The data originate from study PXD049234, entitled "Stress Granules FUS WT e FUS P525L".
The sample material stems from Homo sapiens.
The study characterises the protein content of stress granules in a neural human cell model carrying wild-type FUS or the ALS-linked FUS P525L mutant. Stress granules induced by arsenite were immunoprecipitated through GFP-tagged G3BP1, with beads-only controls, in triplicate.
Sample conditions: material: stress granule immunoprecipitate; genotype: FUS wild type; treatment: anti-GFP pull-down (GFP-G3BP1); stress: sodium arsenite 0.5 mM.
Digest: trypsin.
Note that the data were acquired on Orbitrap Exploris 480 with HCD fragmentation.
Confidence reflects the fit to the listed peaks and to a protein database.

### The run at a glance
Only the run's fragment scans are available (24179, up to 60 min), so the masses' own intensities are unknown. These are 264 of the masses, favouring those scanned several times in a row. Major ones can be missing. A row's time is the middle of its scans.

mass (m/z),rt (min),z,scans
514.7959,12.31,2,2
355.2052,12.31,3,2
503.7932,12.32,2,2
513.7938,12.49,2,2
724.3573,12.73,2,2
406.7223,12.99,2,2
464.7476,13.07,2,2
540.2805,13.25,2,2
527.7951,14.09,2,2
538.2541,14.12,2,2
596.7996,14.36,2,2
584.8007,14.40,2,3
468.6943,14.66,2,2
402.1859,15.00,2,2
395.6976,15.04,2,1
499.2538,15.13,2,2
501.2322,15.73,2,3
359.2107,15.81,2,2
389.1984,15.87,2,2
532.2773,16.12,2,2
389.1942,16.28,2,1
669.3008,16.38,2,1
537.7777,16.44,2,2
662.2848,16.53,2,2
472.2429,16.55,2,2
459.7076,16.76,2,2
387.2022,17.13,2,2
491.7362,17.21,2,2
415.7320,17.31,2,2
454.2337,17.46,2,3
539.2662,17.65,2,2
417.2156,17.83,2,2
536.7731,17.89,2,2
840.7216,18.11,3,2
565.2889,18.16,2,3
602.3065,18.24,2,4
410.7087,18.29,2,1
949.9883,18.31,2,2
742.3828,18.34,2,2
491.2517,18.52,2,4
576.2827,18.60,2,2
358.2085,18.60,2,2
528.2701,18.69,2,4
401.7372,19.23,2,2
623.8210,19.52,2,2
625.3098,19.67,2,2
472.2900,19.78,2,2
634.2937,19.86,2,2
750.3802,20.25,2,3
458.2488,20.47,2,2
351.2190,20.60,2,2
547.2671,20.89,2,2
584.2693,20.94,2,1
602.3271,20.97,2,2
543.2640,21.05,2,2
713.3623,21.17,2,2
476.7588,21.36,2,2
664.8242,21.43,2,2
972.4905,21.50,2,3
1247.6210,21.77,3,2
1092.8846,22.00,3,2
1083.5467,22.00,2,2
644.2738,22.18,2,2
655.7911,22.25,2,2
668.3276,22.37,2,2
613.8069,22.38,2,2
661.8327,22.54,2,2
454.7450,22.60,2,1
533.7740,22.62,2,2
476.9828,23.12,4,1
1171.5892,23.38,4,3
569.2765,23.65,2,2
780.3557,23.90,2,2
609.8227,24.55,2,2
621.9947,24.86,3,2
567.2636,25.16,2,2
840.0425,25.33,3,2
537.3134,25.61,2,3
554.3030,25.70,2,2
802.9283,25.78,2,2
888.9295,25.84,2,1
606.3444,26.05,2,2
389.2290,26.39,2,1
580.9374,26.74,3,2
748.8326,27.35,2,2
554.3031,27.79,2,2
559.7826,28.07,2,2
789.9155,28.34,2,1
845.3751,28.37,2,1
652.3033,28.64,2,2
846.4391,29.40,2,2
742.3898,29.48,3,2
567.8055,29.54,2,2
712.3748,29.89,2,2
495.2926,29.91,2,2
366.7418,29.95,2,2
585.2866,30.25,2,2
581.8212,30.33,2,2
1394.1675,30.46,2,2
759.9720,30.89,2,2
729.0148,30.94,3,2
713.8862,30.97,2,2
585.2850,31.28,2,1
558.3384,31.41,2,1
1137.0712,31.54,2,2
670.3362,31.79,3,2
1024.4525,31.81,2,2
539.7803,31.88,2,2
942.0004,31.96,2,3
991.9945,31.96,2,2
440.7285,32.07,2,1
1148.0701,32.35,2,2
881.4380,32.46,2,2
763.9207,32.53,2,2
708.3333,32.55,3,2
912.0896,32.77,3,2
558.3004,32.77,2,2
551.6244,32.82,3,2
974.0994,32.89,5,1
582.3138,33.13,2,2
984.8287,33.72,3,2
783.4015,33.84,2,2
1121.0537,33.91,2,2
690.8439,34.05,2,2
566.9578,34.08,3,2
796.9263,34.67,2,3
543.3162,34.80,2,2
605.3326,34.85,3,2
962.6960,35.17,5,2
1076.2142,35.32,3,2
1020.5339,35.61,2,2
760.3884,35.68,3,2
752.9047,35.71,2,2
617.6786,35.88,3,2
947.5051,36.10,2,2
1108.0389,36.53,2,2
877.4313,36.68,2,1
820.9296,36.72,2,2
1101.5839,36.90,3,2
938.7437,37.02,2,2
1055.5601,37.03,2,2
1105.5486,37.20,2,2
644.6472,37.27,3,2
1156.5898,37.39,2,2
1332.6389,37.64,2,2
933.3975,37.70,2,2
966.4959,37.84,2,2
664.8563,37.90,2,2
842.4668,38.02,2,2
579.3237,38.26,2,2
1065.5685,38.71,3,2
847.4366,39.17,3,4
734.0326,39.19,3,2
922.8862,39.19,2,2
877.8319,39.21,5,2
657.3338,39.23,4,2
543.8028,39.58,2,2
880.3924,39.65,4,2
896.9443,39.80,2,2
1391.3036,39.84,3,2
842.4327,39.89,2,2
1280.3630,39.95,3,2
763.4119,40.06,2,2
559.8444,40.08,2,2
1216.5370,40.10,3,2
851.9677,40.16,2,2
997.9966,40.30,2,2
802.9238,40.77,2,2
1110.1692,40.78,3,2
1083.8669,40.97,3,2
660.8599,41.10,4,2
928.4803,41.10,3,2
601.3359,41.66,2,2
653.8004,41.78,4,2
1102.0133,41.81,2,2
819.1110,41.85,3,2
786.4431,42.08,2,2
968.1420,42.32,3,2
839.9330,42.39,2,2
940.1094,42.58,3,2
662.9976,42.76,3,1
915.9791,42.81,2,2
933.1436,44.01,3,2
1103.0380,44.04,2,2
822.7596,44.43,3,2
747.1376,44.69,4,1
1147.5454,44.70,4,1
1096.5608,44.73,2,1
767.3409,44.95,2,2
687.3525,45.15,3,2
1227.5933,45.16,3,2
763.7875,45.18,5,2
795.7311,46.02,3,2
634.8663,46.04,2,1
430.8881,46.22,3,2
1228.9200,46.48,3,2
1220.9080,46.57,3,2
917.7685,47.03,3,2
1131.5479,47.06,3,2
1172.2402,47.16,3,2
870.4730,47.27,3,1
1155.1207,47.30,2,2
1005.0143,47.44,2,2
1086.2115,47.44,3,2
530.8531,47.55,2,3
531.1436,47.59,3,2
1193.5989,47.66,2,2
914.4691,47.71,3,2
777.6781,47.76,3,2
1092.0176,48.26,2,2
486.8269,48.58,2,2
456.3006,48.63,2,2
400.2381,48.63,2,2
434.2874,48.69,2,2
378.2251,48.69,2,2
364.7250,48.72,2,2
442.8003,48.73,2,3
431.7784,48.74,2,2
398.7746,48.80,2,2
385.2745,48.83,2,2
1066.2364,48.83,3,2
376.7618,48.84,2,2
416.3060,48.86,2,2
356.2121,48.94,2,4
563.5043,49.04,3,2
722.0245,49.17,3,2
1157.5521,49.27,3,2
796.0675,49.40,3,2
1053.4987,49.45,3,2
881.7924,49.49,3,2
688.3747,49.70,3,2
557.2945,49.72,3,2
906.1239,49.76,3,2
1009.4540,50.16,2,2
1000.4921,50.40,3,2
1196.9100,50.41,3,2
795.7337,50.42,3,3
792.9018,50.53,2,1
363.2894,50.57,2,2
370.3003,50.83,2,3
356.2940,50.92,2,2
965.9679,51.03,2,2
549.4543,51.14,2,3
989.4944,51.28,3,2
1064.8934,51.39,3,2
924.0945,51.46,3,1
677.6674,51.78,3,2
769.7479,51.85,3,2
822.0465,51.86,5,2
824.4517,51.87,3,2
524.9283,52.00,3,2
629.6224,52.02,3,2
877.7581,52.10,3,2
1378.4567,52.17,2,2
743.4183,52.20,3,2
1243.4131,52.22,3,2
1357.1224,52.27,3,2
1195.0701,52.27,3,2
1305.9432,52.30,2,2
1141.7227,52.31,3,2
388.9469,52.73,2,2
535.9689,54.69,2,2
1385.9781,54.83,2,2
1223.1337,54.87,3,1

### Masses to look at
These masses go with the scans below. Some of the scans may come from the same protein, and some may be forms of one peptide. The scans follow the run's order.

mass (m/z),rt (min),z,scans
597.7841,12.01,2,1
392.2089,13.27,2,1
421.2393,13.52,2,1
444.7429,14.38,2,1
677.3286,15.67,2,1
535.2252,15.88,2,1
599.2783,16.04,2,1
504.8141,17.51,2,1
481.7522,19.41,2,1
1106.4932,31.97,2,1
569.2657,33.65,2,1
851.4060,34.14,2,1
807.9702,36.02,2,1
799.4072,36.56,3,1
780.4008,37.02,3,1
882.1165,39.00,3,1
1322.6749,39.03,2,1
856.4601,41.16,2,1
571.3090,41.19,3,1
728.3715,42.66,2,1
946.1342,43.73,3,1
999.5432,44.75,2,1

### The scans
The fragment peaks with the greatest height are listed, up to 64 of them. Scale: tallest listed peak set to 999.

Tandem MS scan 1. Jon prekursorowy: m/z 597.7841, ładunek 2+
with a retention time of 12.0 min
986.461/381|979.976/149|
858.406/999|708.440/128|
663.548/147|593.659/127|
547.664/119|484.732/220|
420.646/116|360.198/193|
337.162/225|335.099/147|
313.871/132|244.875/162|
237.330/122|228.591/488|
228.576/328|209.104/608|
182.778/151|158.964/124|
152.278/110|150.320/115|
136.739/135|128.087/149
Labelled peaks:
| m/z | ion |
|---|---|
| 209.104 | b2 |
| 337.162 | b3 |
| 360.198 | y3 |
| 484.732 | y9-H2O++ |
| 858.406 | y8 |
| 986.461 | y9 |
Peptide: AHQPQASDANR
ID confidence: 90%
Source protein: Centrosomal protein of 68 kDa (CEP68, Q76N32)

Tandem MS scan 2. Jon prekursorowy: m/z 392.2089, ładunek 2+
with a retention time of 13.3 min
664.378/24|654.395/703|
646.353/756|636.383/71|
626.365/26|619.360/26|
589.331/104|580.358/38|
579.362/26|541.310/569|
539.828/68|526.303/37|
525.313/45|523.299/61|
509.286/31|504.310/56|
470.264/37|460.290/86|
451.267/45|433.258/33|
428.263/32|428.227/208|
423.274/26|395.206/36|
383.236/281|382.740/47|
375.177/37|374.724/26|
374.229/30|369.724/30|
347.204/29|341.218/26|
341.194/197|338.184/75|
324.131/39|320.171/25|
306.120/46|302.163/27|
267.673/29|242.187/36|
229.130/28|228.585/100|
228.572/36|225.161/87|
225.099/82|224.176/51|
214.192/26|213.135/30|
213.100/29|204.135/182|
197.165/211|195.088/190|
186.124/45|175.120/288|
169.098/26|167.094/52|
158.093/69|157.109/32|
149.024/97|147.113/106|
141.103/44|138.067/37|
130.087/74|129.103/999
Labelled peaks:
| m/z | ion |
|---|---|
| 157.109 | y1-H2O |
| 158.093 | y1-NH3 |
| 167.094 | a2 |
| 175.120 | y1 |
| 195.088 | b2 |
| 229.130 | y2-NH3 |
| 306.120 | b3-H2O |
| 324.131 | b3 |
| 347.204 | y3 |
| 460.290 | y4 |
| 589.331 | y5 |
| 646.353 | y6 |
Peptide: HGELTAR
ID confidence: 99%
Source protein: G-protein-signaling modulator 1 (GPSM1, Q86YR5)
Probable co-eluting peptide: KLLSHGK (2+, m/z 391.75): y1 147.113, y2 204.135, b2 242.187, y3 341.194, y4 428.227, y5 541.310, b5 579.362, b6 636.383, y6 654.395

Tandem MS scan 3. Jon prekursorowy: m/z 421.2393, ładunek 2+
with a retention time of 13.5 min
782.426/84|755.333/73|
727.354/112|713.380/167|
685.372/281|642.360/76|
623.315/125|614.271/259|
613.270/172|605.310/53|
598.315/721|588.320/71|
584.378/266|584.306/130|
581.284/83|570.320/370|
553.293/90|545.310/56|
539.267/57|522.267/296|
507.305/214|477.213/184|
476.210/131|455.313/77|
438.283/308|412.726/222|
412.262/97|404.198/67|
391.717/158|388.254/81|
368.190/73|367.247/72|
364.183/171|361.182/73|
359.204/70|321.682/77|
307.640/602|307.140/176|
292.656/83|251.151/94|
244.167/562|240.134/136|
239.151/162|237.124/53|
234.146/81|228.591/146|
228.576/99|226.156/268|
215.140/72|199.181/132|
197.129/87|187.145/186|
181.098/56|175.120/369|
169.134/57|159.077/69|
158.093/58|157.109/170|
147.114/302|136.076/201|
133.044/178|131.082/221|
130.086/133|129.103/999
Labelled peaks:
| m/z | ion |
|---|---|
| 129.103 | y1-H2O |
| 130.086 | y1-NH3 |
| 133.044 | imm. C(cam) |
| 147.114 | y1 |
| 226.156 | y2-H2O |
| 244.167 | y2 |
| 367.247 | b3 |
| 404.198 | y3 |
| 412.726 | precursor-NH3++ |
| 438.283 | b4 |
| 539.267 | internal PIAC[Carbamidomethyl]P |
| 570.320 | a5 |
| 581.284 | b5-NH3 |
| 588.320 | y5 |
| 598.315 | b5 |
| 685.372 | y6 |
Peptide: RPIAC[Carbamidomethyl]PK
ID confidence: 99%
Source protein: DNA-binding protein REPIN1 (REPIN1, Q9BWE0)

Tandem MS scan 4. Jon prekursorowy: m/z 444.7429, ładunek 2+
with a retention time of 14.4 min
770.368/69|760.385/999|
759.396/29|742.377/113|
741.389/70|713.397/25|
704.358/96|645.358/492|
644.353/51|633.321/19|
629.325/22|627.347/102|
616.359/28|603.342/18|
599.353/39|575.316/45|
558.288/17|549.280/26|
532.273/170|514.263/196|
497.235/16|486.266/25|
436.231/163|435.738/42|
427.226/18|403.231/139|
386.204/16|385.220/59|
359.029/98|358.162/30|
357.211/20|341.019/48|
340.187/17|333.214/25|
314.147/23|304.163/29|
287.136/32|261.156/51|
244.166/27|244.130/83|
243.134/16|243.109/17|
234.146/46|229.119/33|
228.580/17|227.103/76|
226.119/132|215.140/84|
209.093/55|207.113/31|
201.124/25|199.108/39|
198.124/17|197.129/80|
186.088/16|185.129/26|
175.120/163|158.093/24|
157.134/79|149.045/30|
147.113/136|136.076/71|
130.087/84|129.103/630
Labelled peaks:
| m/z | ion |
|---|---|
| 158.093 | y1-NH3 |
| 175.120 | y1 |
| 201.124 | internal DL-CO |
| 215.140 | internal LE-CO |
| 226.119 | b2-H2O |
| 227.103 | b2-NH3 |
| 229.119 | internal DL |
| 243.134 | internal LE |
| 244.130 | b2 |
| 287.136 | y2-NH3 |
| 304.163 | y2 |
| 340.187 | b3-NH3 |
| 357.211 | b3 |
| 358.162 | internal DLE |
| 385.220 | y3-H2O |
| 386.204 | y3-NH3 |
| 403.231 | y3 |
| 435.738 | precursor-H2O++ |
| 436.231 | precursor-NH3++ |
| 514.263 | y4-H2O |
| 532.273 | y4 |
| 627.347 | y5-H2O |
| 645.358 | y5 |
| 742.377 | y6-H2O |
| 760.385 | y6 |
Peptide: KDLEVER
ID confidence: 99%
Source protein: Centrosomal protein of 55 kDa (CEP55, Q53EZ4)

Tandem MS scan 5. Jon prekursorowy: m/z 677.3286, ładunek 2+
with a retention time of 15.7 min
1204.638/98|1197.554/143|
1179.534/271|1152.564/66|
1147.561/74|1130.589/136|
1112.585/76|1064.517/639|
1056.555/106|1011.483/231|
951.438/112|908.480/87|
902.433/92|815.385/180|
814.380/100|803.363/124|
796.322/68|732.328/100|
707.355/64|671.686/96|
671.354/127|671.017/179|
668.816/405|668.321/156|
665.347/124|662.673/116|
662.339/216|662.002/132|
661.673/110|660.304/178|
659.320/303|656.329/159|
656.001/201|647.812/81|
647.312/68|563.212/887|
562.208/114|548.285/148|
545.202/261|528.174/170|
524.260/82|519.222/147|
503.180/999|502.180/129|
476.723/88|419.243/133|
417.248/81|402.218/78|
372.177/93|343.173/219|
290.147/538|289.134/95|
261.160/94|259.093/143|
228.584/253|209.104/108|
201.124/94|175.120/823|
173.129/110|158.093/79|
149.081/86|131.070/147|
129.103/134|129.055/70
Labelled peaks:
| m/z | ion |
|---|---|
| 158.093 | y1-NH3 |
| 175.120 | y1 |
| 290.147 | y2 |
| 343.173 | b3 |
| 668.321 | precursor-H2O++ |
| 668.816 | precursor-NH3++ |
| 707.355 | b6 |
| 1011.483 | y8 |
| 1064.517 | b9 |
| 1179.534 | b10 |
| 1197.554 | y10 |
Peptide: RADVQHLEDDR
ID confidence: 98%
Source protein: Centrosomal protein of 55 kDa (CEP55, Q53EZ4)

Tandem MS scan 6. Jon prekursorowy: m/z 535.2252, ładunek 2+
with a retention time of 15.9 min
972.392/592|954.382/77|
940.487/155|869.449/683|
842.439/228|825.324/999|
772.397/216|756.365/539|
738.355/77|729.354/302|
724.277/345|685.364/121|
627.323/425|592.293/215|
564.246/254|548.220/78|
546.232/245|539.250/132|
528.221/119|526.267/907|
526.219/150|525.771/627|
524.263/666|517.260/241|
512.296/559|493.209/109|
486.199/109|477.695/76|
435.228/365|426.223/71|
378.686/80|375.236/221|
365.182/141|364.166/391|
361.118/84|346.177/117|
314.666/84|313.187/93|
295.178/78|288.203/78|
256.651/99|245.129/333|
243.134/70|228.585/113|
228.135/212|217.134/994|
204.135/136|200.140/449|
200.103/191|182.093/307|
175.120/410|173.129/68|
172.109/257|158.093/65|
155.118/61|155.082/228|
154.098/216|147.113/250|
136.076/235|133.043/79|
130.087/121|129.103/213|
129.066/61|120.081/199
Labelled peaks:
| m/z | ion |
|---|---|
| 120.081 | imm. F |
| 129.103 | y1-H2O |
| 130.087 | y1-NH3 |
| 133.043 | imm. C(cam) |
| 147.113 | y1 |
| 204.135 | y2 |
| 217.134 | a2 |
| 245.129 | b2 |
| 346.177 | b3 |
| 361.118 | internal C[Carbamidomethyl]AE |
| 364.166 | y3 |
| 477.695 | y8-H2O++ |
| 493.209 | y4 |
| 526.219 | precursor-H2O++ |
| 546.232 | y5-H2O |
| 564.246 | y5 |
| 724.277 | y6 |
| 825.324 | y7 |
| 954.382 | y8-H2O |
| 972.392 | y8 |
Peptide: PFTC[Carbamidomethyl]AEC[Carbamidomethyl]GK
ID confidence: 99%
Source protein: DNA-binding protein REPIN1 (REPIN1, Q9BWE0)

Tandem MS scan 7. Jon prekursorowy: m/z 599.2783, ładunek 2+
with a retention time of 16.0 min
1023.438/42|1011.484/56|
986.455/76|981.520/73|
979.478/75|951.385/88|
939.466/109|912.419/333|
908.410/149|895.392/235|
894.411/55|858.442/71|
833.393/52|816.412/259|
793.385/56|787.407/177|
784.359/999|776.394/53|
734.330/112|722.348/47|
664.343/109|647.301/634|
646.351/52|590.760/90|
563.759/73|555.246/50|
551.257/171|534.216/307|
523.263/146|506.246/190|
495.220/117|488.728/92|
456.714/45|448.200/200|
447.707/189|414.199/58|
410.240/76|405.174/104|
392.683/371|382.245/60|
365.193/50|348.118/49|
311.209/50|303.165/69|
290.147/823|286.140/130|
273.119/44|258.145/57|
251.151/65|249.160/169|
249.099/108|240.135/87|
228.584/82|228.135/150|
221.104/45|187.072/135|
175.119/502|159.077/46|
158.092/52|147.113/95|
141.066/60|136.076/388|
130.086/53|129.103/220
Against scan 5, this peptide measures about 156.10 Da lighter. Shared peaks include scan 5's y1, y2 and y8. Moved by the same mass: scan 5's b3 to 187.072 (b2 here), b6 to 551.257 (b5 here), b9 to 908.410 (b8 here), b10 to 1023.438 (b9 here).
Labelled peaks:
| m/z | ion |
|---|---|
| 158.092 | y1-NH3 |
| 159.077 | a2 |
| 175.119 | y1 |
| 187.072 | b2 |
| 228.135 | internal VQ |
| 251.151 | internal HL |
| 258.145 | a3 |
| 273.119 | y2-NH3 |
| 286.140 | b3 |
| 290.147 | y2 |
| 365.193 | internal VQH |
| 392.683 | y6++ |
| 405.174 | y3 |
| 414.199 | b4 |
| 447.707 | y7-H2O++ |
| 448.200 | y7-NH3++ |
| 456.714 | y7++ |
| 495.220 | internal HLED |
| 506.246 | y8++ |
| 523.263 | a5 |
| 534.216 | y4 |
| 551.257 | b5 |
| 555.246 | y9-NH3++ |
| 563.759 | y9++ |
| 647.301 | y5 |
| 664.343 | b6 |
| 784.359 | y6 |
| 793.385 | b7 |
| 894.411 | y7-H2O |
| 895.392 | y7-NH3 |
| 908.410 | b8 |
| 912.419 | y7 |
| 1011.484 | y8 |
| 1023.438 | b9 |
Peptide: ADVQHLEDDR
ID confidence: 99%
Source protein: Centrosomal protein of 55 kDa (CEP55, Q53EZ4)

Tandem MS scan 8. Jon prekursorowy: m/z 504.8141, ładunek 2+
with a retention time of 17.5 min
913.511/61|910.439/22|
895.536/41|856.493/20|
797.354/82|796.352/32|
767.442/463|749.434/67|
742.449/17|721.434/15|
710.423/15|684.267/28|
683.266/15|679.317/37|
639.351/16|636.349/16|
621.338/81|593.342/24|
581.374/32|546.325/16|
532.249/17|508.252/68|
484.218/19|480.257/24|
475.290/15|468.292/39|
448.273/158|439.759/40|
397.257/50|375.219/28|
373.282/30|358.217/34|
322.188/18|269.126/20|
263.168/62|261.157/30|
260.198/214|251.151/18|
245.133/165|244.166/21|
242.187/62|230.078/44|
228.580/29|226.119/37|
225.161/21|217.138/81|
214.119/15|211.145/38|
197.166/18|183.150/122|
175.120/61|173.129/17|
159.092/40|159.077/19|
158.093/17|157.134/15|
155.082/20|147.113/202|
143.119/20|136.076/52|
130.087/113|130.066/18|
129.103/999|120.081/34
Labelled peaks:
| m/z | ion |
|---|---|
| 129.103 | y1-H2O |
| 130.087 | y1-NH3 |
| 147.113 | y1 |
| 225.161 | b2-NH3 |
| 242.187 | b2 |
| 260.198 | y2 |
| 322.188 | internal IAH |
| 375.219 | b7++ |
| 397.257 | y3 |
| 439.759 | y8-NH3++ |
| 448.273 | y8++ |
| 468.292 | y4 |
| 581.374 | y5 |
| 710.423 | y6 |
| 721.434 | a7 |
| 749.434 | b7 |
| 767.442 | y7 |
| 895.536 | y8 |
Peptide: LKGEIAHLK
ID confidence: 99%
Source protein: Centrosomal protein of 55 kDa (CEP55, Q53EZ4)

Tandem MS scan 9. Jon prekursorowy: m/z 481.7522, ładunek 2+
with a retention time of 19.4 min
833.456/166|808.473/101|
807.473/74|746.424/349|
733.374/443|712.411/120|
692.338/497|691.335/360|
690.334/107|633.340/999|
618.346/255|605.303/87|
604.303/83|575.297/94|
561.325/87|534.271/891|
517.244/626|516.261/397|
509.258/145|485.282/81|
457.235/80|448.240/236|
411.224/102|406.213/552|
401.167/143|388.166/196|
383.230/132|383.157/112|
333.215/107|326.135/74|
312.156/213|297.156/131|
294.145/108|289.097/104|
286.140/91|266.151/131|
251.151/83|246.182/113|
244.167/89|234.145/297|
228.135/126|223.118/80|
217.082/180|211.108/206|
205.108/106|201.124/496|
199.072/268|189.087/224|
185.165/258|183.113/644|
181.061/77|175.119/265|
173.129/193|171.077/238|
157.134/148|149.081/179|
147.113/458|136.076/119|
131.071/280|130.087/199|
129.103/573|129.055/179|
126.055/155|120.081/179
Labelled peaks:
| m/z | ion |
|---|---|
| 129.103 | y1-H2O |
| 130.087 | y1-NH3 |
| 147.113 | y1 |
| 189.087 | a2 |
| 199.072 | b2-H2O |
| 217.082 | b2 |
| 246.182 | y2 |
| 312.156 | b3-H2O |
| 388.166 | internal VQC[Carbamidomethyl] |
| 406.213 | y3 |
| 411.224 | b4-H2O |
| 516.261 | y4-H2O |
| 517.244 | y4-NH3 |
| 534.271 | y4 |
| 633.340 | y5 |
| 746.424 | y6 |
| 833.456 | y7 |
Peptide: ESLVQC[Carbamidomethyl]VK
ID confidence: 99%
Source protein: Centrosomal protein of 68 kDa (CEP68, Q76N32)

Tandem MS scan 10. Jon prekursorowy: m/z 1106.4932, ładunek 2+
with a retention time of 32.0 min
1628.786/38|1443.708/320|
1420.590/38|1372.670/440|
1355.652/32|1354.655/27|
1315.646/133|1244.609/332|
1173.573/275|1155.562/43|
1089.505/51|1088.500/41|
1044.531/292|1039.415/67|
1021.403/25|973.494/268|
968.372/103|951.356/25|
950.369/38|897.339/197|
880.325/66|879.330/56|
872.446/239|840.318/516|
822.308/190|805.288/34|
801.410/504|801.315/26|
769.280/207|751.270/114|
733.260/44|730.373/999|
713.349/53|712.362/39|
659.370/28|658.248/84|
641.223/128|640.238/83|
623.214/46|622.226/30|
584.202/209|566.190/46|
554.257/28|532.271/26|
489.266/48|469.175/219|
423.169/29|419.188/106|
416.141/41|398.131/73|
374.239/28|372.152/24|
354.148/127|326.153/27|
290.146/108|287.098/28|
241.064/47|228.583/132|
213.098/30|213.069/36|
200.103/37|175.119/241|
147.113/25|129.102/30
Labelled peaks:
| m/z | ion |
|---|---|
| 175.119 | y1 |
| 200.103 | internal QA |
| 213.069 | a2 |
| 241.064 | b2 |
| 290.146 | y2 |
| 326.153 | a3 |
| 354.148 | b3 |
| 372.152 | internal DGQA |
| 416.141 | internal DDGQ |
| 419.188 | y3 |
| 469.175 | b4 |
| 532.271 | y4 |
| 566.190 | b5-H2O |
| 584.202 | b5 |
| 623.214 | b6-H2O |
| 641.223 | b6 |
| 712.362 | y6-H2O |
| 713.349 | y6-NH3 |
| 730.373 | y6 |
| 751.270 | b7-H2O |
| 769.280 | b7 |
| 801.410 | y7 |
| 822.308 | b8-H2O |
| 840.318 | b8 |
| 872.446 | y8 |
| 879.330 | b9-H2O |
| 897.339 | b9 |
| 950.369 | b10-H2O |
| 951.356 | b10-NH3 |
| 968.372 | b10 |
| 973.494 | y9 |
| 1021.403 | b11-H2O |
| 1039.415 | b11 |
| 1044.531 | y10 |
| 1155.562 | y11-H2O |
| 1173.573 | y11 |
| 1244.609 | y12 |
| 1315.646 | y13 |
| 1354.655 | y14-H2O |
| 1355.652 | y14-NH3 |
| 1372.670 | y14 |
| 1443.708 | y15 |
| 1628.786 | y17 |
Peptide: C[Pyro-carbamidomethyl]PLDDGQAGAAEATAAPTLEDR
ID confidence: 75%
Source protein: G-protein-signaling modulator 1 (GPSM1, Q86YR5), if the peptide is right

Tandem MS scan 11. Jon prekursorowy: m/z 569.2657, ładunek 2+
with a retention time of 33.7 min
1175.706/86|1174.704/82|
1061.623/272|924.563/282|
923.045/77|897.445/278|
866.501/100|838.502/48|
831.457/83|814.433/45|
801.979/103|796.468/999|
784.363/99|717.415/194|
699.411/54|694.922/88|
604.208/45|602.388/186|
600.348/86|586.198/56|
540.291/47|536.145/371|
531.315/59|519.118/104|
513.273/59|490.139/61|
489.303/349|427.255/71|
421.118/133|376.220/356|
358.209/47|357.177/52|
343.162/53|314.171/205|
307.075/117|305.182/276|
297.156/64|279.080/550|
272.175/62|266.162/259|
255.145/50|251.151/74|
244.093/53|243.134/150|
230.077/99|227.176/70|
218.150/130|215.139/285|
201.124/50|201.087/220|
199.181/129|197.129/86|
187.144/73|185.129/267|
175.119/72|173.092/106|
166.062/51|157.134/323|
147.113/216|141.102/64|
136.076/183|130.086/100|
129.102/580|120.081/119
Labelled peaks:
| m/z | ion |
|---|---|
| 129.102 | y1-H2O |
| 130.086 | y1-NH3 |
| 136.076 | imm. Y |
| 147.113 | y1 |
| 201.124 | y2-NH3 |
| 218.150 | y2 |
| 279.080 | a2 |
| 305.182 | y3 |
| 307.075 | b2 |
| 343.162 | internal NDL |
| 358.209 | y4-H2O |
| 376.220 | y4 |
| 421.118 | b3 |
| 489.303 | y5 |
| 519.118 | b4-NH3 |
| 536.145 | b4 |
| 602.388 | y6 |
| 699.411 | y7-H2O |
| 717.415 | y7 |
| 814.433 | y8-NH3 |
| 831.457 | y8 |
Peptide: C[Pyro-carbamidomethyl]YNDLLASAK
ID confidence: 75%
Source protein: Centrosomal protein of 55 kDa (CEP55, Q53EZ4), if the peptide is right

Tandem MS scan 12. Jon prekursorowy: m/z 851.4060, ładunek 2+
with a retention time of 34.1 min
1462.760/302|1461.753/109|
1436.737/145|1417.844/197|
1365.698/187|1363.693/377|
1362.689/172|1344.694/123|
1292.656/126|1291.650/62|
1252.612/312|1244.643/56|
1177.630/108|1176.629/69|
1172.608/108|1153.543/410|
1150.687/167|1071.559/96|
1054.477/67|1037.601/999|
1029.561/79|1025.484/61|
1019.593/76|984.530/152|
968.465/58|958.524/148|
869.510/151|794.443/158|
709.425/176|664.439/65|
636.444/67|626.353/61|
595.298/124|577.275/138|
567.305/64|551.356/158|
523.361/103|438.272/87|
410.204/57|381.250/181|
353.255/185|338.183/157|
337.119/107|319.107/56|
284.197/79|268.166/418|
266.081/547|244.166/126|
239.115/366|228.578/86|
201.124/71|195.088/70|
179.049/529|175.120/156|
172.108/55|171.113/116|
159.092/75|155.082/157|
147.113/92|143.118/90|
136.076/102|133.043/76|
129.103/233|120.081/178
Labelled peaks:
| m/z | ion |
|---|---|
| 120.081 | imm. F |
| 133.043 | imm. C(cam) |
| 159.092 | imm. W |
| 179.049 | y1 |
| 201.124 | b2 |
| 266.081 | y2 |
| 284.197 | internal VLA |
| 319.107 | y3-H2O |
| 337.119 | y3 |
| 567.305 | a5 |
| 577.275 | b10++ |
| 595.298 | b5 |
| 968.465 | b8 |
| 1025.484 | b9 |
| 1153.543 | b10 |
| 1252.612 | b11 |
| 1365.698 | b12 |
| 1436.737 | b13 |
Peptide: VTWAHPEFGQVLASC[Carbamidomethyl]
ID confidence: 99%
Source protein: Nucleoporin SEH1 (SEH1L, Q96EE3)

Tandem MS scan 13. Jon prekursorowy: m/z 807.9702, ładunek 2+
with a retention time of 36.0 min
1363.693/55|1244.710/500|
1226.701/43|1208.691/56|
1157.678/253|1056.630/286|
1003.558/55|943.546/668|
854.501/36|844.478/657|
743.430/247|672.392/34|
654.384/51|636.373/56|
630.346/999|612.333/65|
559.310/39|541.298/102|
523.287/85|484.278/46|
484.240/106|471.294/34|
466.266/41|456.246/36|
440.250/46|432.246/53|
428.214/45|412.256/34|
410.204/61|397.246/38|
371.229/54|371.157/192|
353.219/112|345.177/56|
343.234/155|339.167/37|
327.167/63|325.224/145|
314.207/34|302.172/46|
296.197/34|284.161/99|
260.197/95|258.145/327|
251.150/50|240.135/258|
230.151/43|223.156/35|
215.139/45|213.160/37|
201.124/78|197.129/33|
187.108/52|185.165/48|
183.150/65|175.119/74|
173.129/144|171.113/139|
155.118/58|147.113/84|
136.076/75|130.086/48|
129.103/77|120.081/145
Labelled peaks:
| m/z | ion |
|---|---|
| 129.103 | y1-H2O |
| 130.086 | y1-NH3 |
| 147.113 | y1 |
| 171.113 | b2 |
| 173.129 | internal SI-CO |
| 185.165 | internal LV-CO |
| 197.129 | internal TL-H2O |
| 201.124 | internal SI |
| 213.160 | internal LV |
| 215.139 | internal TL |
| 230.151 | a3 |
| 240.135 | b3-H2O |
| 258.145 | b3 |
| 260.197 | y2 |
| 284.161 | internal IST-H2O |
| 296.197 | internal TLV-H2O |
| 302.172 | internal IST |
| 314.207 | internal TLV |
| 343.234 | a4 |
| 345.177 | internal GSIS |
| 353.219 | b4-H2O |
| 371.157 | internal PTGD |
| 371.229 | b4 |
| 432.246 | y4 |
| 440.250 | b5-H2O |
| 484.240 | internal PTGDI |
| 541.298 | b6-H2O |
| 559.310 | b6 |
| 612.333 | y6-H2O |
| 630.346 | y6 |
| 654.384 | b7-H2O |
| 672.392 | b7 |
| 743.430 | y7 |
| 844.478 | y8 |
| 854.501 | b9-H2O |
| 943.546 | y9 |
| 1056.630 | y10 |
| 1157.678 | y11 |
| 1226.701 | y12-H2O |
| 1244.710 | y12 |
Peptide: LGSISTLVTLPTGDIK
ID confidence: 99%
Source protein: Centrosomal protein of 68 kDa (CEP68, Q76N32)

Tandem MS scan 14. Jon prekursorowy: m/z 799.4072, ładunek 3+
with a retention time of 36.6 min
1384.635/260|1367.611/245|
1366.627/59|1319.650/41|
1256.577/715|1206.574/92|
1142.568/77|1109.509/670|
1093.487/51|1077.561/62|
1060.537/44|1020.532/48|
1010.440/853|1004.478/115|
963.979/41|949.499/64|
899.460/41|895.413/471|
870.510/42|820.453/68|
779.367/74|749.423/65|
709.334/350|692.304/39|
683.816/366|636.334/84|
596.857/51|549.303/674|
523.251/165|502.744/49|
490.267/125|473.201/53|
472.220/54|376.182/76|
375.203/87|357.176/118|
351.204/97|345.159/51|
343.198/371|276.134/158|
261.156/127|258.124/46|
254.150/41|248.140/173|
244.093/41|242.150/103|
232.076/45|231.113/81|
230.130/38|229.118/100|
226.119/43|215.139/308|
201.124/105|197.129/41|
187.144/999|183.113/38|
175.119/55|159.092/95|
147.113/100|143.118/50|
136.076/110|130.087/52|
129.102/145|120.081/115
Labelled peaks:
| m/z | ion |
|---|---|
| 120.081 | imm. F |
| 129.102 | y1-H2O |
| 130.087 | y1-NH3 |
| 147.113 | y1 |
| 201.124 | a2 |
| 229.118 | b2 |
| 261.156 | y2 |
| 357.176 | b3 |
| 376.182 | y3 |
| 523.251 | y4 |
| 636.334 | y5 |
| 749.423 | y6 |
| 820.453 | y7 |
| 899.460 | y15++ |
| 949.499 | y8 |
| 963.979 | y16++ |
| 1020.532 | y17++ |
| 1060.537 | y9-NH3 |
| 1077.561 | y9 |
| 1093.487 | b9 |
| 1206.574 | b10 |
| 1319.650 | b11 |
Peptide: IDQLEGDH[Carbamidomethyl]QLIQEALIFDNK
ID confidence: 70%
Source protein: Alpha-actinin-1 (ACTN1, P12814), if the peptide is right

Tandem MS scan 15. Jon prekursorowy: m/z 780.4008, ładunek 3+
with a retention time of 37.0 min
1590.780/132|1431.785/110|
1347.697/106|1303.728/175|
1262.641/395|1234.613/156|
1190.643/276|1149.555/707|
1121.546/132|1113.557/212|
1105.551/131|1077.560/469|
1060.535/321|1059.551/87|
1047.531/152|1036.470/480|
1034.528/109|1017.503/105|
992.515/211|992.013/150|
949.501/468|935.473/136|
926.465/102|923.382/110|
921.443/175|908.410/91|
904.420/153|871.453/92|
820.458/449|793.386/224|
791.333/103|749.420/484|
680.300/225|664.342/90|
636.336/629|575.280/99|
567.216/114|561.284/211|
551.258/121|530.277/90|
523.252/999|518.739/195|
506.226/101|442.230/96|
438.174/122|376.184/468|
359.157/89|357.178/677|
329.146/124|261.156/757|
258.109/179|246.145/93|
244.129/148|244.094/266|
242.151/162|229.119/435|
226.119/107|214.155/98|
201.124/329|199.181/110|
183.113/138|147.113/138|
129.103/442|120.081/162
Labelled peaks:
| m/z | ion |
|---|---|
| 120.081 | imm. F |
| 129.103 | y1-H2O |
| 147.113 | y1 |
| 201.124 | a2 |
| 214.155 | internal QL-CO |
| 229.119 | b2 |
| 242.151 | internal QL |
| 244.094 | internal DQ |
| 244.129 | y2-NH3 |
| 258.109 | internal QE |
| 261.156 | y2 |
| 329.146 | internal QEA |
| 357.178 | b3 |
| 359.157 | y3-NH3 |
| 376.184 | y3 |
| 438.174 | internal GDHQ |
| 442.230 | internal IQEA |
| 506.226 | y4-NH3 |
| 518.739 | b9++ |
| 523.252 | y4 |
| 530.277 | y9-H2O++ |
| 575.280 | b10++ |
| 636.336 | y5 |
| 749.420 | y6 |
| 820.458 | y7 |
| 908.410 | b8 |
| 926.465 | y16-H2O++ |
| 935.473 | y16++ |
| 949.501 | y8 |
| 992.013 | y17++ |
| 992.515 | y17++ isotope |
| 1036.470 | b9 |
| 1047.531 | y18-NH3++ |
| 1059.551 | y9-H2O |
| 1060.535 | y9-NH3 |
| 1077.560 | y9 |
| 1113.557 | y19++ |
| 1149.555 | b10 |
| 1190.643 | y10 |
| 1262.641 | b11 |
| 1303.728 | y11 |
| 1431.785 | y12 |
| 1590.780 | b14 |
Peptide: IDQLEGDHQLIQEALIFDNK
ID confidence: 99%
Source protein: Alpha-actinin-1 (ACTN1, P12814)

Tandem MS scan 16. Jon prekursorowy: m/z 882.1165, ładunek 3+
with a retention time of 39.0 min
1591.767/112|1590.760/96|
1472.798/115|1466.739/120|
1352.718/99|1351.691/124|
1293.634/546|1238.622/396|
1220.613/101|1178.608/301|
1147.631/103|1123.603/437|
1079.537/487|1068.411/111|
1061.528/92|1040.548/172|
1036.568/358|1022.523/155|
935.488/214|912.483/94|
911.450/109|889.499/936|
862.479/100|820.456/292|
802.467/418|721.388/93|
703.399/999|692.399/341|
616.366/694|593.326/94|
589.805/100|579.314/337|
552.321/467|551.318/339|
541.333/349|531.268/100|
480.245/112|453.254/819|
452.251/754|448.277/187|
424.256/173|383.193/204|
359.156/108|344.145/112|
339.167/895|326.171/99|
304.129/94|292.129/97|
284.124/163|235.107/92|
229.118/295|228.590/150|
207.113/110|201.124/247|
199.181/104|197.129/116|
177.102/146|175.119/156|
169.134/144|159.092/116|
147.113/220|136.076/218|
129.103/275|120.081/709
Labelled peaks:
| m/z | ion |
|---|---|
| 120.081 | imm. F |
| 129.103 | y1-H2O |
| 147.113 | y1 |
| 169.134 | a2 |
| 197.129 | b2 |
| 201.124 | internal DL-CO |
| 207.113 | internal SF-CO |
| 229.118 | internal DL |
| 235.107 | internal SF |
| 284.124 | internal PAD |
| 344.145 | internal DLD |
| 359.156 | internal DSGV |
| 383.193 | b4 |
| 448.277 | y4 |
| 452.251 | a5 |
| 480.245 | b5 |
| 551.318 | a6 |
| 579.314 | b6 |
| 593.326 | internal PADPVL |
| 616.366 | y6 |
| 692.399 | b7 |
| 703.399 | y7 |
| 802.467 | y8 |
| 820.456 | b8 |
| 889.499 | y9 |
| 935.488 | b9 |
| 1022.523 | b10 |
| 1036.568 | y10 |
| 1061.528 | b11-H2O |
| 1079.537 | b11 |
| 1123.603 | y11 |
| 1178.608 | b12 |
| 1220.613 | y12-H2O |
| 1238.622 | y12 |
| 1293.634 | b13 |
| 1466.739 | y14 |
| 1590.760 | b16-H2O |
| 1591.767 | b16-H2O isotope |
Peptide: VPADPVLQDSGVDLDSFSVSPASTLK
ID confidence: 98%
Source protein: Centrosomal protein of 68 kDa (CEP68, Q76N32)

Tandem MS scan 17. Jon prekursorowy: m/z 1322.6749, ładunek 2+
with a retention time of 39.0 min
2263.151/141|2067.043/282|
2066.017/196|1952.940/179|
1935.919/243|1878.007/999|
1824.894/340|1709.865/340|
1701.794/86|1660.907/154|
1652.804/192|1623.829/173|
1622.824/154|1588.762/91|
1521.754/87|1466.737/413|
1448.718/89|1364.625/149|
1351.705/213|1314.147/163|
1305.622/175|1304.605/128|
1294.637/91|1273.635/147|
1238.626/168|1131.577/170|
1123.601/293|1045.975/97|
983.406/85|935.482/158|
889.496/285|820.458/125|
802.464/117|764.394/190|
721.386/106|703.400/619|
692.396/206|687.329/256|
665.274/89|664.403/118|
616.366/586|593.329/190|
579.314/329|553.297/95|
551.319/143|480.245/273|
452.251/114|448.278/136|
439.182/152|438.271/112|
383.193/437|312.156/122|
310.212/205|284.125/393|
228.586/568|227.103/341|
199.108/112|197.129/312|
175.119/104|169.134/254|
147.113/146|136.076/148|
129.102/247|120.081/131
The same neutral mass as scan 16, at another charge and at about the same time. Shared peaks include scan 16's y4, y6, y7, y8, y9, y11, y12 and y14.
Labelled peaks:
| m/z | ion |
|---|---|
| 120.081 | imm. F |
| 129.102 | y1-H2O |
| 147.113 | y1 |
| 169.134 | a2 |
| 197.129 | b2 |
| 284.125 | internal PAD |
| 310.212 | internal PVL |
| 312.156 | internal DPV |
| 383.193 | b4 |
| 438.271 | internal PVLQ |
| 448.278 | y4 |
| 452.251 | a5 |
| 480.245 | b5 |
| 551.319 | a6 |
| 553.297 | internal PVLQD |
| 579.314 | b6 |
| 593.329 | internal PADPVL |
| 616.366 | y6 |
| 664.403 | a7 |
| 692.396 | b7 |
| 703.400 | y7 |
| 802.464 | y8 |
| 820.458 | b8 |
| 889.496 | y9 |
| 935.482 | b9 |
| 1123.601 | y11 |
| 1131.577 | y22++ |
| 1238.626 | y12 |
| 1314.147 | precursor-NH3++ |
| 1351.705 | y13 |
| 1448.718 | y14-H2O |
| 1466.737 | y14 |
| 1521.754 | b15 |
| 1622.824 | y16 |
| 1623.829 | y16 isotope |
| 1709.865 | y17 |
| 1824.894 | y18 |
| 1935.919 | y19-NH3 |
| 1952.940 | y19 |
| 2066.017 | y20 |
Peptide: VPADPVLQDSGVDLDSFSVSPASTLK
ID confidence: 99%
Source protein: Centrosomal protein of 68 kDa (CEP68, Q76N32)

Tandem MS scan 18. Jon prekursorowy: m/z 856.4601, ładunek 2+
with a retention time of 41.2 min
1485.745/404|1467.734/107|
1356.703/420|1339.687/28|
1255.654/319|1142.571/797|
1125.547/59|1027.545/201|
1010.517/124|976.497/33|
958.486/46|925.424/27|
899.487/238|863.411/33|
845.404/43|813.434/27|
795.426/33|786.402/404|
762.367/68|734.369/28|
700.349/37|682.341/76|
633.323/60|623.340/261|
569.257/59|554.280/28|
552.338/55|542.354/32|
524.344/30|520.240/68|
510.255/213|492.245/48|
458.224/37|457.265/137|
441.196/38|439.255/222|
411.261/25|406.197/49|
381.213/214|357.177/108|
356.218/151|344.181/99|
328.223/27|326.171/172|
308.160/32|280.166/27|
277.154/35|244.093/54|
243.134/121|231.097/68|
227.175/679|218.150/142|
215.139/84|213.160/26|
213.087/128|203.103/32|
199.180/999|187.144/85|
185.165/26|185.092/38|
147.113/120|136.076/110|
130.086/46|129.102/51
Labelled peaks:
| m/z | ion |
|---|---|
| 129.102 | y1-H2O |
| 130.086 | y1-NH3 |
| 136.076 | imm. Y |
| 147.113 | y1 |
| 187.144 | internal TI-CO |
| 199.180 | a2 |
| 203.103 | internal ET-CO |
| 213.087 | internal ET-H2O |
| 215.139 | internal TI |
| 218.150 | y2 |
| 227.175 | b2 |
| 231.097 | internal ET |
| 243.134 | internal LE |
| 244.093 | internal DQ |
| 277.154 | internal LY |
| 326.171 | internal LET-H2O |
| 328.223 | a3 |
| 344.181 | internal LET |
| 356.218 | b3 |
| 357.177 | internal IDQ |
| 381.213 | y3 |
| 406.197 | internal YLE |
| 439.255 | b4-H2O |
| 457.265 | b4 |
| 458.224 | internal TIDQ |
| 492.245 | y4-H2O |
| 510.255 | y4 |
| 520.240 | internal DQLY |
| 552.338 | b5-H2O |
| 569.257 | internal YLEY |
| 623.340 | y5 |
| 734.369 | y12-H2O++ |
| 786.402 | y6 |
| 795.426 | b7-H2O |
| 813.434 | b7 |
| 899.487 | y7 |
| 1010.517 | y8-NH3 |
| 1027.545 | y8 |
| 1125.547 | y9-NH3 |
| 1142.571 | y9 |
| 1255.654 | y10 |
| 1339.687 | y11-NH3 |
| 1356.703 | y11 |
| 1467.734 | y12-H2O |
| 1485.745 | y12 |
Peptide: LLETIDQLYLEYAK
ID confidence: 99%
Source protein: Alpha-actinin-1 (ACTN1, P12814)

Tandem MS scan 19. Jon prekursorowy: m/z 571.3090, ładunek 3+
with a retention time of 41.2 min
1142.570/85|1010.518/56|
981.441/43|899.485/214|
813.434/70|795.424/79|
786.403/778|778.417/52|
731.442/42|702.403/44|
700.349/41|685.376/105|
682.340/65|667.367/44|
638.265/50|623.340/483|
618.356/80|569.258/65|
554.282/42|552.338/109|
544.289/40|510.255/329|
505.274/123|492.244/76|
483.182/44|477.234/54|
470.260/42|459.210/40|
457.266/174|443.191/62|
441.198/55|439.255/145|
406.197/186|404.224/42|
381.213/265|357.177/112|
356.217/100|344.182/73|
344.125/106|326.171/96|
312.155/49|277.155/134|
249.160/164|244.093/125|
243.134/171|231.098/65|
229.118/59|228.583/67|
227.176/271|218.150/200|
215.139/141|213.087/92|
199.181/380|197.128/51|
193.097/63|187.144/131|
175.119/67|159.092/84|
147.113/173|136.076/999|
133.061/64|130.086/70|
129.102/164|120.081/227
The same neutral mass as scan 18, at another charge and at about the same time. The peaks in common include scan 18's y1, y2, y3, y4, y5, y6, y7 and y9.
Labelled peaks:
| m/z | ion |
|---|---|
| 129.102 | y1-H2O |
| 130.086 | y1-NH3 |
| 136.076 | imm. Y |
| 147.113 | y1 |
| 187.144 | internal TI-CO |
| 197.128 | internal TI-H2O |
| 199.181 | a2 |
| 213.087 | internal ET-H2O |
| 215.139 | internal TI |
| 218.150 | y2 |
| 227.176 | b2 |
| 229.118 | internal ID |
| 231.098 | internal ET |
| 243.134 | internal LE |
| 244.093 | internal DQ |
| 249.160 | internal LY-CO |
| 277.155 | internal LY |
| 326.171 | internal LET-H2O |
| 344.182 | internal LET |
| 356.217 | b3 |
| 357.177 | internal IDQ |
| 381.213 | y3 |
| 406.197 | internal YLE |
| 439.255 | b4-H2O |
| 457.266 | b4 |
| 459.210 | internal ETID |
| 470.260 | internal IDQL |
| 477.234 | internal LEYA |
| 492.244 | y4-H2O |
| 505.274 | y8-H2O++ |
| 510.255 | y4 |
| 552.338 | b5-H2O |
| 569.258 | internal YLEY |
| 623.340 | y5 |
| 667.367 | b6-H2O |
| 685.376 | b6 |
| 786.403 | y6 |
| 795.424 | b7-H2O |
| 813.434 | b7 |
| 899.485 | y7 |
| 1010.518 | y8-NH3 |
| 1142.570 | y9 |
Peptide: LLETIDQLYLEYAK
ID confidence: 99%
Source protein: Alpha-actinin-1 (ACTN1, P12814)

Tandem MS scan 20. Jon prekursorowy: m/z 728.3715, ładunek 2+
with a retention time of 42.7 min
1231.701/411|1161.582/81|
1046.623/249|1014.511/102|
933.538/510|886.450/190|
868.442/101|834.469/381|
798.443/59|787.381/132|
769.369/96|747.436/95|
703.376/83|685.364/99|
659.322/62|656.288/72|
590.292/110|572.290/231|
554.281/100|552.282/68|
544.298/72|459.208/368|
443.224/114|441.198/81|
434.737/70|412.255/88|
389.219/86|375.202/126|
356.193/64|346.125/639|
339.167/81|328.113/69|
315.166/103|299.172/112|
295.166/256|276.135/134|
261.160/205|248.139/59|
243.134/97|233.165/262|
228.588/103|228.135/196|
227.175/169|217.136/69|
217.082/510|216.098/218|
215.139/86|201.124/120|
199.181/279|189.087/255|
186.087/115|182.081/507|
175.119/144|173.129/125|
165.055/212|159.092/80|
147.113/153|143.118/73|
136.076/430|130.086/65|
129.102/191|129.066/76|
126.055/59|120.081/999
Labelled peaks:
| m/z | ion |
|---|---|
| 120.081 | imm. F |
| 136.076 | imm. Y |
| 173.129 | internal LS-CO |
| 182.081 | y1 |
| 189.087 | a2 |
| 199.181 | internal LL-CO |
| 201.124 | internal LS |
| 215.139 | internal EL-CO |
| 216.098 | internal SQ |
| 217.082 | b2 |
| 227.175 | internal LL |
| 228.135 | internal QV |
| 233.165 | internal FL-CO |
| 243.134 | internal EL |
| 248.139 | internal QF-CO |
| 261.160 | internal FL |
| 276.135 | internal QF |
| 295.166 | y2 |
| 315.166 | internal SQV |
| 328.113 | b3-H2O |
| 346.125 | b3 |
| 356.193 | internal QVQ |
| 375.202 | internal VQF |
| 389.219 | internal QFL |
| 441.198 | b4-H2O |
| 443.224 | internal SQVQ |
| 459.208 | b4 |
| 544.298 | a5 |
| 552.282 | y4-H2O |
| 554.281 | b5-H2O |
| 572.290 | b5 |
| 659.322 | b6 |
| 769.369 | b7-H2O |
| 787.381 | b7 |
| 868.442 | b8-H2O |
| 886.450 | b8 |
| 1014.511 | b9 |
| 1161.582 | b10 |
Peptide: SEELLSQVQFLY
ID confidence: 99%
Source protein: Centrosomal protein of 55 kDa (CEP55, Q53EZ4)

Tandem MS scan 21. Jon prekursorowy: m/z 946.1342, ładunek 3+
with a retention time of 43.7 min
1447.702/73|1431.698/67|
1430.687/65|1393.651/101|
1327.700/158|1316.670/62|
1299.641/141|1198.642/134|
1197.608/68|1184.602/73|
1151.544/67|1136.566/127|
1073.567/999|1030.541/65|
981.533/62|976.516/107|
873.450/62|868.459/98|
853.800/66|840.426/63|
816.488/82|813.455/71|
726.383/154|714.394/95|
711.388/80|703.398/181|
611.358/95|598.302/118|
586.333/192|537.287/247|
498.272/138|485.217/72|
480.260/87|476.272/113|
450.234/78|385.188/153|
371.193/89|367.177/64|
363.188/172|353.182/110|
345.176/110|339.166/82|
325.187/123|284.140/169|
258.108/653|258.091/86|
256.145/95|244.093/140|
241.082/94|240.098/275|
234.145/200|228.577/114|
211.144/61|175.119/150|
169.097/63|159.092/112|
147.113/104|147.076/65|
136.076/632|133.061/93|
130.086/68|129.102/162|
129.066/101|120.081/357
Labelled peaks:
| m/z | ion |
|---|---|
| 120.081 | imm. F |
| 129.102 | y1-H2O |
| 130.086 | y1-NH3 |
| 136.076 | imm. Y |
| 147.113 | y1 |
| 159.092 | imm. W |
| 211.144 | internal IP |
| 234.145 | y2 |
| 240.098 | b2-H2O |
| 241.082 | b2-NH3 |
| 256.145 | internal PW-CO |
| 258.091 | internal PC[Carbamidomethyl] |
| 258.108 | b2 |
| 284.140 | internal PW |
| 345.176 | y3-H2O |
| 353.182 | b3-H2O |
| 363.188 | y3 |
| 367.177 | internal PWT-H2O |
| 371.193 | b3 |
| 385.188 | internal PWT |
| 450.234 | b4-H2O |
| 476.272 | y4 |
| 485.217 | internal PC[Carbamidomethyl]IN |
| 498.272 | internal IPWT |
| 537.287 | y9++ |
| 598.302 | internal PC[Carbamidomethyl]INL |
| 611.358 | internal PWTLI |
| 703.398 | y6 |
| 711.388 | internal PC[Carbamidomethyl]INLI |
| 726.383 | internal PWTLID |
| 816.488 | y7 |
| 868.459 | b7 |
| 976.516 | y8 |
| 981.533 | b8 |
| 1073.567 | y9 |
| 1184.602 | y10-NH3 |
| 1430.687 | y12 |
| 1431.698 | y12 isotope |
Peptide: EQIPWTLIDFYDNQPC[Carbamidomethyl]INLIESK
ID confidence: 99%
Source protein: Unconventional myosin-Va (MYO5A, Q9Y4I1)

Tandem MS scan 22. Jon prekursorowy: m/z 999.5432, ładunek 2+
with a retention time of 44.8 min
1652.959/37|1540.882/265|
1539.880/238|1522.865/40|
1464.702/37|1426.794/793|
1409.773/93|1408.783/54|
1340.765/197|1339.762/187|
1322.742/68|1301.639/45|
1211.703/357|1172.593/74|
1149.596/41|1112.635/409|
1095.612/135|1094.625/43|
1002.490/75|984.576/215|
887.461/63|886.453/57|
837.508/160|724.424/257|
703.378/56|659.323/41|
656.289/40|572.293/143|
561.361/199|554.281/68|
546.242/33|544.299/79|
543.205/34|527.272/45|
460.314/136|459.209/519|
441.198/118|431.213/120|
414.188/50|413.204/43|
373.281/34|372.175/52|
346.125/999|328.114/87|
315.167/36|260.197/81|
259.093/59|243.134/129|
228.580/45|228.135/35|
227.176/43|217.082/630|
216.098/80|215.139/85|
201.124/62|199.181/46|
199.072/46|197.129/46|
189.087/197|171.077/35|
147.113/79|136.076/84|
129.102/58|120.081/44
Against scan 20, the neutral mass is about 542.34 Da heavier. Shared peaks include scan 20's b2, b3, b4, b5, b6 and b8. Shifted by that mass: that scan's y1 to 724.424 (y6 here), y2 to 837.508 (y7 here).
Labelled peaks:
| m/z | ion |
|---|---|
| 120.081 | imm. F |
| 129.102 | y1-H2O |
| 136.076 | imm. Y |
| 147.113 | y1 |
| 189.087 | a2 |
| 199.072 | b2-H2O |
| 199.181 | internal LL-CO |
| 201.124 | internal LS |
| 215.139 | internal EL-CO |
| 216.098 | internal SQ |
| 217.082 | b2 |
| 227.176 | internal LL |
| 228.135 | internal QV |
| 243.134 | internal EL |
| 259.093 | internal EE |
| 260.197 | y2 |
| 315.167 | internal SQV |
| 328.114 | b3-H2O |
| 346.125 | b3 |
| 372.175 | internal EEL |
| 373.281 | y3 |
| 431.213 | a4 |
| 441.198 | b4-H2O |
| 459.209 | b4 |
| 460.314 | y4 |
| 544.299 | a5 |
| 554.281 | b5-H2O |
| 561.361 | y5 |
| 572.293 | b5 |
| 659.323 | b6 |
| 724.424 | y6 |
| 837.508 | y7 |
| 886.453 | b8 |
| 887.461 | b8 isotope |
| 984.576 | y8 |
| 1094.625 | y9-H2O |
| 1095.612 | y9-NH3 |
| 1112.635 | y9 |
| 1211.703 | y10 |
| 1322.742 | y11-NH3 |
| 1339.762 | y11 |
| 1340.765 | y11 isotope |
| 1408.783 | y12-H2O |
| 1409.773 | y12-NH3 |
| 1426.794 | y12 |
| 1522.865 | y13-NH3 |
| 1539.880 | y13 |
| 1540.882 | y13 isotope |
| 1652.959 | y14 |
Peptide: SEELLSQVQFLYTSLLK
ID confidence: 99%
Source protein: Centrosomal protein of 55 kDa (CEP55, Q53EZ4)

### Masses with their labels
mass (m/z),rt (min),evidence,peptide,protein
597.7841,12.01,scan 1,AHQPQASDANR,CEP68
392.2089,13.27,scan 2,HGELTAR,GPSM1
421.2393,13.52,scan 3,RPIAC[Carbamidomethyl]PK,REPIN1
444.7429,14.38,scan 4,KDLEVER,CEP55
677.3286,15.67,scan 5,RADVQHLEDDR,CEP55
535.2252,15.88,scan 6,PFTC[Carbamidomethyl]AEC[Carbamidomethyl]GK,REPIN1
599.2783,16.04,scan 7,ADVQHLEDDR,CEP55
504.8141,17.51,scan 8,LKGEIAHLK,CEP55
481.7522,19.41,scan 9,ESLVQC[Carbamidomethyl]VK,CEP68
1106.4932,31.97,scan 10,C[Pyro-carbamidomethyl]PLDDGQAGAAEATAAPTLEDR (uncertain),"GPSM1, if the peptide is right"
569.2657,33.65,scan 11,C[Pyro-carbamidomethyl]YNDLLASAK (uncertain),"CEP55, if the peptide is right"
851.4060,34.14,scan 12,VTWAHPEFGQVLASC[Carbamidomethyl],SEH1L
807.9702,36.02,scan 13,LGSISTLVTLPTGDIK,CEP68
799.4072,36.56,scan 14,IDQLEGDH[Carbamidomethyl]QLIQEALIFDNK (uncertain),"ACTN1, if the peptide is right"
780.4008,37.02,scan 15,IDQLEGDHQLIQEALIFDNK,ACTN1
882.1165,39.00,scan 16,VPADPVLQDSGVDLDSFSVSPASTLK,CEP68
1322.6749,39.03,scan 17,VPADPVLQDSGVDLDSFSVSPASTLK,CEP68
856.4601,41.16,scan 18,LLETIDQLYLEYAK,ACTN1
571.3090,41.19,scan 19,LLETIDQLYLEYAK,ACTN1
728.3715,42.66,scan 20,SEELLSQVQFLY,CEP55
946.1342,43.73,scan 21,EQIPWTLIDFYDNQPC[Carbamidomethyl]INLIESK,MYO5A
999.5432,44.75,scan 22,SEELLSQVQFLYTSLLK,CEP55

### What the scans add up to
- Scans 1, 9, 13, 16 and 17: 4 peptides of Centrosomal protein of 68 kDa (CEP68, Q76N32). These scans cover residues 78-88, 323-348, 499-514 and 621-628 of its 757 residues.
- Scans 3 and 6: 2 peptides of DNA-binding protein REPIN1 (REPIN1, Q9BWE0). These scans cover residues 143-149 and 402-410 of its 567 residues.
- Scans 4, 5, 7, 8, 20 and 22: 6 peptides of Centrosomal protein of 55 kDa (CEP55, Q53EZ4). These scans cover residues 30-38, 246-252, 288-298 and 325-341 of its 464 residues. Scan 11 may belong here too.
- Scans 15, 18 and 19: 2 peptides of Alpha-actinin-1 (ACTN1, P12814). These scans cover residues 503-516 and 685-704 of its 892 residues. Scan 14 may belong here too.